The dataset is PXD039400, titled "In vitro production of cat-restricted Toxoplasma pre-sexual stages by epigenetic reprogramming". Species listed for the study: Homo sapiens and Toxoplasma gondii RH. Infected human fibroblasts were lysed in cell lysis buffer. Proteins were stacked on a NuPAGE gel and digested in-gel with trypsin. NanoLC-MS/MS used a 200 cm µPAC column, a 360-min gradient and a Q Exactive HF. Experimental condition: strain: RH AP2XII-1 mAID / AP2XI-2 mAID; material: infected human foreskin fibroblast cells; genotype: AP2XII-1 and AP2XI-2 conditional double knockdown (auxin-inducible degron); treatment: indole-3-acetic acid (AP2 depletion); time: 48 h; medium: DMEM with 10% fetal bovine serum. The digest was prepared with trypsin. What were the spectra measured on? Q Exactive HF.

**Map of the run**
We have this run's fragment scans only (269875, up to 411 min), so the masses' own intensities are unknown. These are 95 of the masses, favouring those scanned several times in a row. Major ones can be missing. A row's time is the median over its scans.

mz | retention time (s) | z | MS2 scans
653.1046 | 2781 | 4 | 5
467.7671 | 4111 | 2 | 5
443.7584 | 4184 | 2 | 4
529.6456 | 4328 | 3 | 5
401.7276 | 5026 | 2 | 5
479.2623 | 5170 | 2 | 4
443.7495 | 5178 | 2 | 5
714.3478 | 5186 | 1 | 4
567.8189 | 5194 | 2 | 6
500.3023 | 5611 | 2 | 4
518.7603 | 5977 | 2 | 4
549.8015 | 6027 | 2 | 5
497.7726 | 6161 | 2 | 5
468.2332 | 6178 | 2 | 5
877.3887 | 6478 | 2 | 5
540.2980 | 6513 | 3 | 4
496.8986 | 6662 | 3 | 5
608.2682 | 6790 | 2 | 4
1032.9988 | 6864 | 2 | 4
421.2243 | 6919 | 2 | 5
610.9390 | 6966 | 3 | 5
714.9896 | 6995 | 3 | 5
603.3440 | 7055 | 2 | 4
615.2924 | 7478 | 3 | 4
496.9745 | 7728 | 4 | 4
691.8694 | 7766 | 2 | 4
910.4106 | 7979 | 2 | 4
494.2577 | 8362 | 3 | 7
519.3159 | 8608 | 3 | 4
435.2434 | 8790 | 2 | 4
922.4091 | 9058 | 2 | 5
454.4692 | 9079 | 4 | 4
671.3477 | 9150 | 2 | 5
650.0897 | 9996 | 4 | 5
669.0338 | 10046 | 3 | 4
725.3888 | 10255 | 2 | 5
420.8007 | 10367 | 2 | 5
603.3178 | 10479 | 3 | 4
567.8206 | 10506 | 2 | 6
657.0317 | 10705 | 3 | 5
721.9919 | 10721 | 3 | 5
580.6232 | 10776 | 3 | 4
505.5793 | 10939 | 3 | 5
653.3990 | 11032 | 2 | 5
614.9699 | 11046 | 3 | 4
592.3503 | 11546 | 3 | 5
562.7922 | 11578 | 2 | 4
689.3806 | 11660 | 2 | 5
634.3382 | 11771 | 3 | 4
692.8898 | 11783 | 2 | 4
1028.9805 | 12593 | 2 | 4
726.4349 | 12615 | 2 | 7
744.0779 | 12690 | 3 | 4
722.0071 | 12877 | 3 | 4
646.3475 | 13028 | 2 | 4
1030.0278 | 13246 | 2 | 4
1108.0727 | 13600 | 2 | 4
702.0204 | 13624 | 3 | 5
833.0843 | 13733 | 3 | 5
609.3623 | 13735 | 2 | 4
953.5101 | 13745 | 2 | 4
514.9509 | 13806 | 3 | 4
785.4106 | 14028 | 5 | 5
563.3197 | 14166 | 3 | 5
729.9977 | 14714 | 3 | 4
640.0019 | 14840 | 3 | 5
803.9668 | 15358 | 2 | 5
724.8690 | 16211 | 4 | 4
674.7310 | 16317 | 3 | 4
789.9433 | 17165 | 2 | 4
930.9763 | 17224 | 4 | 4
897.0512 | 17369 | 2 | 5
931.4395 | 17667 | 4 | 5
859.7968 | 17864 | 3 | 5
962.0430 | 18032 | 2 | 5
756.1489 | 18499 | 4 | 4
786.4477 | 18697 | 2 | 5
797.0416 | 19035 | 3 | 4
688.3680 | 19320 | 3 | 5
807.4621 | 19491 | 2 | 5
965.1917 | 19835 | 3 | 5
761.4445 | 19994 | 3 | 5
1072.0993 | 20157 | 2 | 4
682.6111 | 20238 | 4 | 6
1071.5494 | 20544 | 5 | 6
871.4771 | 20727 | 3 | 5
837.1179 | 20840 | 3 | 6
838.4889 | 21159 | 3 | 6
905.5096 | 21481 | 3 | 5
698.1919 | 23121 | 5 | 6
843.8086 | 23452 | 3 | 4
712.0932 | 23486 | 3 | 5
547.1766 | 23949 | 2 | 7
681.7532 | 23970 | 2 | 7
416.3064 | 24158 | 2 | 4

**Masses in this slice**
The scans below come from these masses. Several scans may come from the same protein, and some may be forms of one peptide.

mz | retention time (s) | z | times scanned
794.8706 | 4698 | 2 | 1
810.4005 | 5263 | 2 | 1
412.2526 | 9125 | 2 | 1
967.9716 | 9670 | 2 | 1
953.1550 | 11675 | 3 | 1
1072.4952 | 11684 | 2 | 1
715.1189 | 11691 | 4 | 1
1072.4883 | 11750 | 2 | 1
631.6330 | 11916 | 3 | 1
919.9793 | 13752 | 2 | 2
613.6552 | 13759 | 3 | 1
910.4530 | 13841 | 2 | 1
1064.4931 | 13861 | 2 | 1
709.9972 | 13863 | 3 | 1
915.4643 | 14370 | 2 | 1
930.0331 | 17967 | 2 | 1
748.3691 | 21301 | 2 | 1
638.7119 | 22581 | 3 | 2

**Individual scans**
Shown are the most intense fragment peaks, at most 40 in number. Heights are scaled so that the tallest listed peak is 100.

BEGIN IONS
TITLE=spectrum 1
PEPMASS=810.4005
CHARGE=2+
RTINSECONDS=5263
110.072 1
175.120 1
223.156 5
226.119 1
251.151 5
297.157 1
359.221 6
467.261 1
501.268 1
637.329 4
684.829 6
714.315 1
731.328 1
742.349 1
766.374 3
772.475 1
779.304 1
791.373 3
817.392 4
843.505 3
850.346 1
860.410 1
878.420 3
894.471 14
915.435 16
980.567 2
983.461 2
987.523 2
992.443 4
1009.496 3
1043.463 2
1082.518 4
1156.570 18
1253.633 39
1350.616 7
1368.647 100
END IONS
Sequences that fit:
1. HLPDFDKEYDAIR as its M+1 isotope - 99%
Source protein: Peroxiredoxin family protein/glutaredoxin,putative (BN1205_033835, A0A125YPC3, Toxoplasma gondii)
Marked peaks:
ion	m/z
y(11)	1368.65
y(9)	1156.57
y(7)	894.47
y(11)^2	684.83
a(2)	223.16
b(2)	251.15
y(5)	637.33
y(8)	1009.50
y(6)	766.37
y(1)	175.12
Imm-H	110.07

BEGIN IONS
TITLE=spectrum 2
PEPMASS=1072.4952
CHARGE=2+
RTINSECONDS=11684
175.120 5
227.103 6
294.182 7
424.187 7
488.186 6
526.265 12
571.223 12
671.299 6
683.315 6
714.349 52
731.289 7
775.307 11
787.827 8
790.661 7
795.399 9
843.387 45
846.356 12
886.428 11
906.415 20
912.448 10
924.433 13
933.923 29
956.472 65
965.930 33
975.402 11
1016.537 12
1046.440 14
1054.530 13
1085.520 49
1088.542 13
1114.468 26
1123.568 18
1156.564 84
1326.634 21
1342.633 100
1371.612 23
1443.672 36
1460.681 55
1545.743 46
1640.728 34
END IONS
Sequences that fit:
1. AAAPEGGM[Oxidation]TWAELESTTMFK - 99%
Source protein: Peroxiredoxin family protein/glutaredoxin,putative (BN1205_033835, A0A125YPC3, Toxoplasma gondii)
Marked peaks:
ion	m/z
y(11)	1342.63
y(10)	1156.56
y(8)	956.47
y(6)	714.35
y(9)	1085.52
y(7)	843.39
y(12)	1443.67
y(17)^2	965.93
y(4)	526.27
y(2)	294.18
internal-PE	227.10

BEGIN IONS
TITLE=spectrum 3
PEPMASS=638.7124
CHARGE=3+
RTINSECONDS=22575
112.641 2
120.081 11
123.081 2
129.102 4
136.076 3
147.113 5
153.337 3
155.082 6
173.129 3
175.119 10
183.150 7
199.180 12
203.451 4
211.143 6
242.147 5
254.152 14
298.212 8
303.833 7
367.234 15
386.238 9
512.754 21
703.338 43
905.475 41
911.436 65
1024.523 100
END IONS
Sequences that fit:
1. LLPGVLLALLAHAAEEQR - 60%
Source protein: non-specific serine/threonine protein kinase (BN1205_001420, A0A0F7V7V3, Toxoplasma gondii), if the peptide is right
Marked peaks:
ion	m/z
y(9)	1024.52
y(8)	911.44
y(6)	703.34
y(9)^2	512.75
internal-LPGV	367.23
internal-PGV	254.15
a(2)	199.18
y(1)	175.12
internal-LLA	298.21
internal-LP-CO	183.15
internal-PG	155.08
internal-LP	211.14

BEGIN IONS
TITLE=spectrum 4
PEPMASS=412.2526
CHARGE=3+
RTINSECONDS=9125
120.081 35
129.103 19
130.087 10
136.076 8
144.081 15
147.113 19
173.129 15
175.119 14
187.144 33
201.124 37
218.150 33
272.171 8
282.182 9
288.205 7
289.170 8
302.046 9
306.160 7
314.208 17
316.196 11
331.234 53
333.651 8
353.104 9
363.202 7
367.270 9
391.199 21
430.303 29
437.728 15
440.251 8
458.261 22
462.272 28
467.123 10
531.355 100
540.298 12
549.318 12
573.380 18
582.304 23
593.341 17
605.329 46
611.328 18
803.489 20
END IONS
Sequences that fit:
1. TLKDFVTVLAK - 99%
Source protein: Sulfhydryl oxidase 2 (QSOX2, Q6ZRP7, Homo sapiens)
Marked peaks:
ion	m/z
y(5)	531.36
y(3)	331.23
b(5)	605.33
y(2)-NH3	201.12
Imm-F	120.08
y(2)	218.15
a(2)	187.14
y(4)	430.30
b(4)	458.26
internal-KDF	391.20
y(1)-H2O	129.10
y(1)	147.11
y(3)-NH3	314.21
y(1)-NH3	130.09
b(4)-H2O	440.25

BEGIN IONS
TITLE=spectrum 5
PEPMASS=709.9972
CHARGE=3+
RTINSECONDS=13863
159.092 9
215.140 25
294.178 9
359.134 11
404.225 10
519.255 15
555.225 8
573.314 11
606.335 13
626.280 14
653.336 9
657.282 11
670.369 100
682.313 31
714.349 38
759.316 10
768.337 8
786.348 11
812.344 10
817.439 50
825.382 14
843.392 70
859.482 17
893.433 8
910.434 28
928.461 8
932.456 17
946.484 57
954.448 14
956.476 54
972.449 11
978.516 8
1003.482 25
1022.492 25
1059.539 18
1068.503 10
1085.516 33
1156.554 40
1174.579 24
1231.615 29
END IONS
Compared with scan 2, this peptide measures about 16.01 Da lighter. Shared peaks include scan 2's y(2), y(6), y(7), y(8), y(9) and y(10).
Sequences that fit:
1. AAAPEGGMTWAELESTTMFK - 90%
Source protein: Peroxiredoxin family protein/glutaredoxin,putative (BN1205_033835, A0A125YPC3, Toxoplasma gondii)
Marked peaks:
ion	m/z
y(7)	843.39
y(8)	956.48
y(10)	1156.55
y(6)	714.35
y(9)	1085.52
y(7)-H2O	825.38
b(9)	786.35
Imm-W	159.09
y(2)	294.18
b(9)-H2O	768.34
Looks chimeric with: WGDIEFPPPFGR (2+, m/z 709.35): b(3) 359.13, y(5) 573.31, y(6) 670.37, y(7) 817.44, y(8) 946.48, y(11) 1231.62

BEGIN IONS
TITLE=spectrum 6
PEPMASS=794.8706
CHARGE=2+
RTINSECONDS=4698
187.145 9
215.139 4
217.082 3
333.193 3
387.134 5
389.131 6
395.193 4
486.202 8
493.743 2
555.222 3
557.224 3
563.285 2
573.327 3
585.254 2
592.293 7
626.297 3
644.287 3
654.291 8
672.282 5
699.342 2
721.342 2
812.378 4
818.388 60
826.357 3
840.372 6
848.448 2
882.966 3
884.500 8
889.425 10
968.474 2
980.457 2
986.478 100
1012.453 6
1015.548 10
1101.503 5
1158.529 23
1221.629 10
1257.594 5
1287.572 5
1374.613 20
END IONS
Sequences that fit:
1. TLSEGDPAPEC[Carbamidomethyl]VWK - 99%
Source protein: Peroxiredoxin family protein/glutaredoxin,putative (BN1205_033835, A0A125YPC3, Toxoplasma gondii)
Marked peaks:
ion	m/z
y(8)	986.48
y(6)	818.39
y(10)	1158.53
y(12)	1374.61
y(7)	889.43
a(2)	187.15
internal-PAPEC[Carbamidomethyl]V	654.29
internal-PEC[Carbamidomethyl]V	486.20
y(4)	592.29
internal-SEGD	389.13
y(9)	1101.50
y(11)	1287.57
internal-PEC[Carbamidomethyl]VW	672.28
internal-PEC[Carbamidomethyl]	387.13
internal-PAPE	395.19
b(2)	215.14
internal-SE	217.08
y(2)	333.19
y(11)^2	644.29
internal-PAPEC[Carbamidomethyl]	555.22
b(6)-H2O	585.25
y(8)^2	493.74
y(5)	721.34
y(8)-H2O	968.47
Looks chimeric with: LPRPPPPEMPESLK (2+, m/z 794.43): y(5) 573.33, b(8) 884.50, b(9) 1015.55, y(11) 1221.63

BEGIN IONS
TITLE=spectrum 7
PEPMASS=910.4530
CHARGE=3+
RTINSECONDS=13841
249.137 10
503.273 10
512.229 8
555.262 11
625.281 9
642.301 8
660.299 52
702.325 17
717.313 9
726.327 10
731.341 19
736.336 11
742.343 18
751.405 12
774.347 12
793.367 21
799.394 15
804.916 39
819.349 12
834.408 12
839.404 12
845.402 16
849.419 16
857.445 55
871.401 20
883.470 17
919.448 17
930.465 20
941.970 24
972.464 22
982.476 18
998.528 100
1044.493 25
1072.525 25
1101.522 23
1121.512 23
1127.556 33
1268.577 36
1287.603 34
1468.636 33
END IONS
Sequences that fit: not identified

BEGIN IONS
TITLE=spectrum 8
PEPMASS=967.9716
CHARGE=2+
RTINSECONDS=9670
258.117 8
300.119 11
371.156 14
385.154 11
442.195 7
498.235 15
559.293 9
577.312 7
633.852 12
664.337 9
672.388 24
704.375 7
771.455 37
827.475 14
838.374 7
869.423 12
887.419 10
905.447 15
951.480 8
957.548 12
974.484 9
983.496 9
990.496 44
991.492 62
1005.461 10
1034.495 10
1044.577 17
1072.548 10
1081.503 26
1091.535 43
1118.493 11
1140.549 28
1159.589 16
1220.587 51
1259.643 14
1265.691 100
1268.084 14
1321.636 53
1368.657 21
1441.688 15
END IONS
Sequences that fit: no reliable match

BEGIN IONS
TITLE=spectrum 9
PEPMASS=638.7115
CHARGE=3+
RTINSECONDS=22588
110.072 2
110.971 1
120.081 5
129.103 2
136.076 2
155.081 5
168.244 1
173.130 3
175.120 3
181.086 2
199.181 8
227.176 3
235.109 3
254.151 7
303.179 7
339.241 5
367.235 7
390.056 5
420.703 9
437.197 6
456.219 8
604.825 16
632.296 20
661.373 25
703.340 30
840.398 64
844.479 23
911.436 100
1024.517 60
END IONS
Sequences that fit:
1. LLPGVLLALLAHAAEEQR - 99%
Source protein: non-specific serine/threonine protein kinase (BN1205_001420, A0A0F7V7V3, Toxoplasma gondii)
Marked peaks:
ion	m/z
y(8)	911.44
y(7)	840.40
y(9)	1024.52
y(6)	703.34
y(12)^2	661.37
y(16)^2	844.48
y(5)	632.30
y(11)^2	604.83
y(7)^2	420.70
a(2)	199.18
y(8)^2	456.22
internal-PGV	254.15
internal-LPGV	367.24
y(2)	303.18
internal-PG	155.08
y(1)	175.12
b(2)	227.18
Imm-H	110.07

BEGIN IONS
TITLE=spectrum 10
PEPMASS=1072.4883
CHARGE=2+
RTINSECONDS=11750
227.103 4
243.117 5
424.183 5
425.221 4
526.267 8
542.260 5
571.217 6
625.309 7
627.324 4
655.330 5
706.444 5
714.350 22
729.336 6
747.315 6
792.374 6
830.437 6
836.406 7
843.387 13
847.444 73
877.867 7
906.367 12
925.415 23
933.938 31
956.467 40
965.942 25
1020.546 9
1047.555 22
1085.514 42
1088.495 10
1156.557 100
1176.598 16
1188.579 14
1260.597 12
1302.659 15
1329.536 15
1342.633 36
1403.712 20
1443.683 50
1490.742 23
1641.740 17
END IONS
Same precursor as scan 2. The peaks in common include that scan's y(6), y(7), y(8), y(9), y(10), y(11), y(12) and y(17)^2.
Sequences that fit:
1. AAAPEGGM[Oxidation]TWAELESTTMFK - 99%
Source protein: Peroxiredoxin family protein/glutaredoxin,putative (BN1205_033835, A0A125YPC3, Toxoplasma gondii)
Marked peaks:
ion	m/z
y(10)	1156.56
y(12)	1443.68
y(9)	1085.51
y(8)	956.47
y(11)	1342.63
y(17)^2	965.94
y(6)	714.35
y(7)	843.39
y(4)	526.27
y(3)	425.22
internal-PE	227.10
y(5)	627.32

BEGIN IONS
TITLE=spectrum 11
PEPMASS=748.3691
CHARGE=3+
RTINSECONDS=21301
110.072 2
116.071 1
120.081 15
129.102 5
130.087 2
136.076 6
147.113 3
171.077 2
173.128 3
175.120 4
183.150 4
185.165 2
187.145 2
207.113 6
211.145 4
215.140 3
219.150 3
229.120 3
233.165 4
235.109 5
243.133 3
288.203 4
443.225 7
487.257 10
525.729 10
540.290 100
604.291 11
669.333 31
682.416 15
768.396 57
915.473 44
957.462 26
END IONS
Sequences that fit: none found

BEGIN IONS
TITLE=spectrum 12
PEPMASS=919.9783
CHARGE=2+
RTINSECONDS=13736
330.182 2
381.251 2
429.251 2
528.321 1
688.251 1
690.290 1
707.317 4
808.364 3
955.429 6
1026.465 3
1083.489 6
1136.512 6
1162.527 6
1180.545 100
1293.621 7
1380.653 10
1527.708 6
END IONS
Sequences that fit:
1. VVIFSLPGAFTPTC[Carbamidomethyl]SSR - 99%
Source protein: Peroxiredoxin family protein/glutaredoxin,putative (BN1205_033835, A0A125YPC3, Toxoplasma gondii)
Marked peaks:
ion	m/z
y(11)	1180.55
y(13)	1380.65
y(12)	1293.62
y(11)-H2O	1162.53
y(10)	1083.49
y(8)	955.43
y(14)	1527.71
y(6)	707.32
y(9)	1026.47
y(7)	808.36
y(6)-NH3	690.29
b(5)-H2O	528.32

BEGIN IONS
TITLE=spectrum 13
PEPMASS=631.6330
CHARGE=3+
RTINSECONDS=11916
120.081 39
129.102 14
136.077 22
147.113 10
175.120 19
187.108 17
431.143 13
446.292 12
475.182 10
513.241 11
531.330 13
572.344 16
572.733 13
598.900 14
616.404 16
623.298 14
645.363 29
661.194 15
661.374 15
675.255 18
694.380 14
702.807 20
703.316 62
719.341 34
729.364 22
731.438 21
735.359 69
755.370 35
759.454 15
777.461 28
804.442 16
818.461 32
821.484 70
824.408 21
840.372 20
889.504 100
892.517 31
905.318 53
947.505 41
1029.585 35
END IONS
Sequences that fit:
1. DDAEDDPFVASDVASVLK - 99%
Source protein: Peroxiredoxin family protein/glutaredoxin,putative (BN1205_033835, A0A125YPC3, Toxoplasma gondii)
Marked peaks:
ion	m/z
y(9)	889.50
b(8)	905.32
Imm-F	120.08
y(8)	818.46
y(7)	731.44
y(6)	616.40
b(6)	661.19
y(1)-H2O	129.10
b(4)	431.14
y(4)	446.29
internal-DDPF	475.18
y(1)	147.11

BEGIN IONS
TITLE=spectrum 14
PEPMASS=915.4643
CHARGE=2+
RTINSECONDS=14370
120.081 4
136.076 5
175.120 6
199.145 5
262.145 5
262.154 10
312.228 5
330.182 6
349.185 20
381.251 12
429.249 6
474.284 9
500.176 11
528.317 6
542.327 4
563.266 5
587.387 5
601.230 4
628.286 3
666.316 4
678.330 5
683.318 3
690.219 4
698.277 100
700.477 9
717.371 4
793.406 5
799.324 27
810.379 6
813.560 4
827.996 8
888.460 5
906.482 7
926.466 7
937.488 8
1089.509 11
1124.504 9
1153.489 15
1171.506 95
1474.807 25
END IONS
Against scan 12, this peptide measures about 9.03 Da lighter. Moved by the same mass: that scan's y(6) to 698.28, y(7) to 799.32, y(11) to 1171.51.
Sequences that fit:
1. VVIFSLPGAFTPTC[Trioxidation]SSR - 90%
Source protein: Peroxiredoxin family protein/glutaredoxin,putative (BN1205_033835, A0A125YPC3, Toxoplasma gondii)
Marked peaks:
ion	m/z
y(6)	698.28
y(11)	1171.51
y(7)	799.32
y(3)	349.19
y(11)-H2O	1153.49
y(4)	500.18
y(2)	262.15
b(5)-H2O	528.32
y(1)	175.12
b(3)	312.23
b(2)	199.15
y(5)	601.23
Imm-F	120.08

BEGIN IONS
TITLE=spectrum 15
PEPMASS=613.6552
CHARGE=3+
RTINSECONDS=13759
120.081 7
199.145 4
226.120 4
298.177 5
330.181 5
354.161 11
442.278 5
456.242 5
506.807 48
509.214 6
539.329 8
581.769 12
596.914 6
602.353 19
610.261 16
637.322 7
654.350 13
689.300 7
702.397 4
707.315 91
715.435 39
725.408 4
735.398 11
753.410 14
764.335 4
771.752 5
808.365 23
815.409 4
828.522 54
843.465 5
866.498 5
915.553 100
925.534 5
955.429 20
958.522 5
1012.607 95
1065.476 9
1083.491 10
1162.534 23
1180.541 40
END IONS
The same neutral mass as scan 12, in a different charge state and at about the same time. Shared peaks include scan 12's y(6), y(7), y(8), y(10) and y(11).
Sequences that fit:
1. VVIFSLPGAFTPTC[Carbamidomethyl]SSR - 99%
Source protein: Peroxiredoxin family protein/glutaredoxin,putative (BN1205_033835, A0A125YPC3, Toxoplasma gondii)
Marked peaks:
ion	m/z
y(6)	707.32
y(11)	1180.54
y(7)	808.37
y(11)-H2O	1162.53
y(8)	955.43
y(5)	610.26
y(11)-H2O^2	581.77
y(6)^2	354.16
y(10)	1083.49
y(10)-H2O	1065.48
Imm-F	120.08
y(6)-H2O	689.30
y(4)	509.21
internal-SLP	298.18
b(2)	199.15
internal-PGA	226.12
Looks chimeric with: VLPSIINEVLK (2+, m/z 612.88): y(5) 602.35, y(6) 715.44, y(7) 828.52, b(8) 866.50, y(8) 915.55, y(9) 1012.61

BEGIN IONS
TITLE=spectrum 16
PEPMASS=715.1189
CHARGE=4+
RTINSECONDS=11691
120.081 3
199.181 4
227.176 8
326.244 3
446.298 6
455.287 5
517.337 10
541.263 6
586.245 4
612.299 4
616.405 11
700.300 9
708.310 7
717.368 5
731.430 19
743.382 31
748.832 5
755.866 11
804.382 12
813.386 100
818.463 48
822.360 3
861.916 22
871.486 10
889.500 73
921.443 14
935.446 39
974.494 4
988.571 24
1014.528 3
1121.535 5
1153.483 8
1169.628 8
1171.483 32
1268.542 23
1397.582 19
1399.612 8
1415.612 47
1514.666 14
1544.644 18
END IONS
Relative to scan 13, the neutral mass is about 964.57 Da heavier. Shared peaks include scan 13's y(4), y(6), y(7), y(8) and y(9).
Sequences that fit:
1. LLVEPEKRDDAEDDPFVASDVASVLK - 99%
Source protein: Peroxiredoxin family protein/glutaredoxin,putative (BN1205_033835, A0A125YPC3, Toxoplasma gondii)
Marked peaks:
ion	m/z
b(14)^2	813.39
y(9)	889.50
y(8)	818.46
b(16)^2	935.45
y(10)	988.57
b(15)^2	861.92
y(7)	731.43
b(14)-H2O^2	804.38
y(6)	616.41
y(9)-H2O	871.49
y(5)	517.34
b(2)	227.18
y(4)	446.30
b(20)^2	1121.54
b(4)	455.29
a(2)	199.18
b(3)	326.24
Imm-F	120.08

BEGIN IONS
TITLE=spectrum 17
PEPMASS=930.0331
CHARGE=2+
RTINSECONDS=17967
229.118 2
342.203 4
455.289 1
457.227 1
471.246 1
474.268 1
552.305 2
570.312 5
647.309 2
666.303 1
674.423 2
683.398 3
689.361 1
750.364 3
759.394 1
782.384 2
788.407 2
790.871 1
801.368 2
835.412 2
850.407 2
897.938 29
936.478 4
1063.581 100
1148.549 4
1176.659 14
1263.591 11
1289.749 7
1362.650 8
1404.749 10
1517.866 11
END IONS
Sequences that fit:
1. EVILDLIPYESIVVTR - 90%
Source protein: Sulfhydryl oxidase 2 (QSOX2, Q6ZRP7, Homo sapiens)
Marked peaks:
ion	m/z
y(9)	1063.58
y(10)	1176.66
y(13)	1517.87
y(11)	1289.75
b(5)	570.31
b(3)	342.20
b(6)	683.40
b(5)-H2O	552.31
b(2)	229.12
y(6)	674.42
b(4)	455.29

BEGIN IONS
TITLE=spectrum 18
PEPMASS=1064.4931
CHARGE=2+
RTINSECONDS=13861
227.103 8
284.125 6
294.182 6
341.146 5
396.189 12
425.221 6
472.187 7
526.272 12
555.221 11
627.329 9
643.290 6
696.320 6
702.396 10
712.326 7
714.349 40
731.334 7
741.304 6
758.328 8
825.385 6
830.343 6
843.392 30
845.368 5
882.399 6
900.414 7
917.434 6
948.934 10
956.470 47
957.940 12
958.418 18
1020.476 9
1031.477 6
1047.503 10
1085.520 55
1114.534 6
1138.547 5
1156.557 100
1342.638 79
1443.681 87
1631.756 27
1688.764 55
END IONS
The same neutral mass as scan 5, at another charge and at about the same time. Recurring here: that scan's y(2), y(6), y(7), y(8), y(9) and y(10).
Sequences that fit:
1. AAAPEGGMTWAELESTTMFK - 99%
Source protein: Peroxiredoxin family protein/glutaredoxin,putative (BN1205_033835, A0A125YPC3, Toxoplasma gondii)
Marked peaks:
ion	m/z
y(10)	1156.56
y(12)	1443.68
y(11)	1342.64
y(15)	1688.76
y(9)	1085.52
y(8)	956.47
y(6)	714.35
y(7)	843.39
y(14)	1631.76
y(4)	526.27
y(17)^2	957.94
y(17)-H2O^2	948.93
internal-PE	227.10
internal-PEGGM	472.19
y(16)-H2O^2	900.41
y(3)	425.22
internal-PEG	284.13
y(7)-H2O	825.39
y(2)	294.18
y(10)-H2O	1138.55
internal-PEGG	341.15

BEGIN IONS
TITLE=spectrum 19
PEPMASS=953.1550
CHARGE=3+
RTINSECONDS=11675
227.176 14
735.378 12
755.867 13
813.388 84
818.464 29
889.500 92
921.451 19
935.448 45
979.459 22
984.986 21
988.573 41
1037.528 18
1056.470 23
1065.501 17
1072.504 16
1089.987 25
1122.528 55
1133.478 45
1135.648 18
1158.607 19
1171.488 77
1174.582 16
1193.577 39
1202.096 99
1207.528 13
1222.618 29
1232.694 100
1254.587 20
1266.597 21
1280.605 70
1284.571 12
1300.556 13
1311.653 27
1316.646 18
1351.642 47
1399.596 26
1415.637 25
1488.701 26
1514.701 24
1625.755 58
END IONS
The same neutral mass as scan 16, at another charge and at about the same time. Shared peaks include that scan's b(2), b(14)^2, b(16)^2, y(8), y(9) and y(10).
Sequences that fit:
1. LLVEPEKRDDAEDDPFVASDVASVLK - 90%
Source protein: Peroxiredoxin family protein/glutaredoxin,putative (BN1205_033835, A0A125YPC3, Toxoplasma gondii)
Marked peaks:
ion	m/z
y(12)	1232.69
y(22)^2	1202.10
y(9)	889.50
b(14)^2	813.39
b(14)	1625.76
b(16)^2	935.45
y(10)	988.57
y(22)-NH3^2	1193.58
y(8)	818.46
y(23)^2	1266.60
b(17)^2	984.99
y(11)	1135.65
b(2)	227.18
b(13)^2	755.87

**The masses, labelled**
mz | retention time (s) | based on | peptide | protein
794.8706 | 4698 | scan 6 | TLSEGDPAPEC[Carbamidomethyl]VWK | Peroxiredoxin family protein/glutaredoxin,putative (A0A125YPC3)
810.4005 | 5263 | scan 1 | HLPDFDKEYDAIR as its M+1 isotope | Peroxiredoxin family protein/glutaredoxin,putative (A0A125YPC3)
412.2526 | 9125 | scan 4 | TLKDFVTVLAK | QSOX2
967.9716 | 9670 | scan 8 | unknown | -
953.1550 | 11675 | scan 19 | LLVEPEKRDDAEDDPFVASDVASVLK | Peroxiredoxin family protein/glutaredoxin,putative (A0A125YPC3)
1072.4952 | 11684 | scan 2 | AAAPEGGM[Oxidation]TWAELESTTMFK | Peroxiredoxin family protein/glutaredoxin,putative (A0A125YPC3)
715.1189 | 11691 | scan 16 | LLVEPEKRDDAEDDPFVASDVASVLK | Peroxiredoxin family protein/glutaredoxin,putative (A0A125YPC3)
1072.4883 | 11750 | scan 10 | AAAPEGGM[Oxidation]TWAELESTTMFK | Peroxiredoxin family protein/glutaredoxin,putative (A0A125YPC3)
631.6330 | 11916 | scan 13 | DDAEDDPFVASDVASVLK | Peroxiredoxin family protein/glutaredoxin,putative (A0A125YPC3)
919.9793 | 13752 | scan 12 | VVIFSLPGAFTPTC[Carbamidomethyl]SSR | Peroxiredoxin family protein/glutaredoxin,putative (A0A125YPC3)
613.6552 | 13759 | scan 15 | VVIFSLPGAFTPTC[Carbamidomethyl]SSR | Peroxiredoxin family protein/glutaredoxin,putative (A0A125YPC3)
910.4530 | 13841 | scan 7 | unknown | -
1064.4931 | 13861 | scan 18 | AAAPEGGMTWAELESTTMFK | Peroxiredoxin family protein/glutaredoxin,putative (A0A125YPC3)
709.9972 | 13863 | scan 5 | AAAPEGGMTWAELESTTMFK | Peroxiredoxin family protein/glutaredoxin,putative (A0A125YPC3)
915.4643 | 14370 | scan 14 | VVIFSLPGAFTPTC[Trioxidation]SSR | Peroxiredoxin family protein/glutaredoxin,putative (A0A125YPC3)
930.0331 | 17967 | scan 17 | EVILDLIPYESIVVTR | QSOX2
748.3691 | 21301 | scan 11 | unknown | -
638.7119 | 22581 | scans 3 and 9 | LLPGVLLALLAHAAEEQR | non-specific serine/threonine protein kinase (A0A0F7V7V3)

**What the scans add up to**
- Scans 1, 2, 5, 6, 10, 12, 13, 14, 15, 16, 18 and 19: 6 peptides of Peroxiredoxin family protein/glutaredoxin,putative (BN1205_033835, A0A125YPC3, Toxoplasma gondii). These scans cover residues 114-127, 130-149, 153-182 and 256-281 of its 292 residues.
- Scans 4 and 17: 2 peptides of Sulfhydryl oxidase 2 (QSOX2, Q6ZRP7, Homo sapiens). These scans cover residues 225-240 and 352-362 of its 698 residues.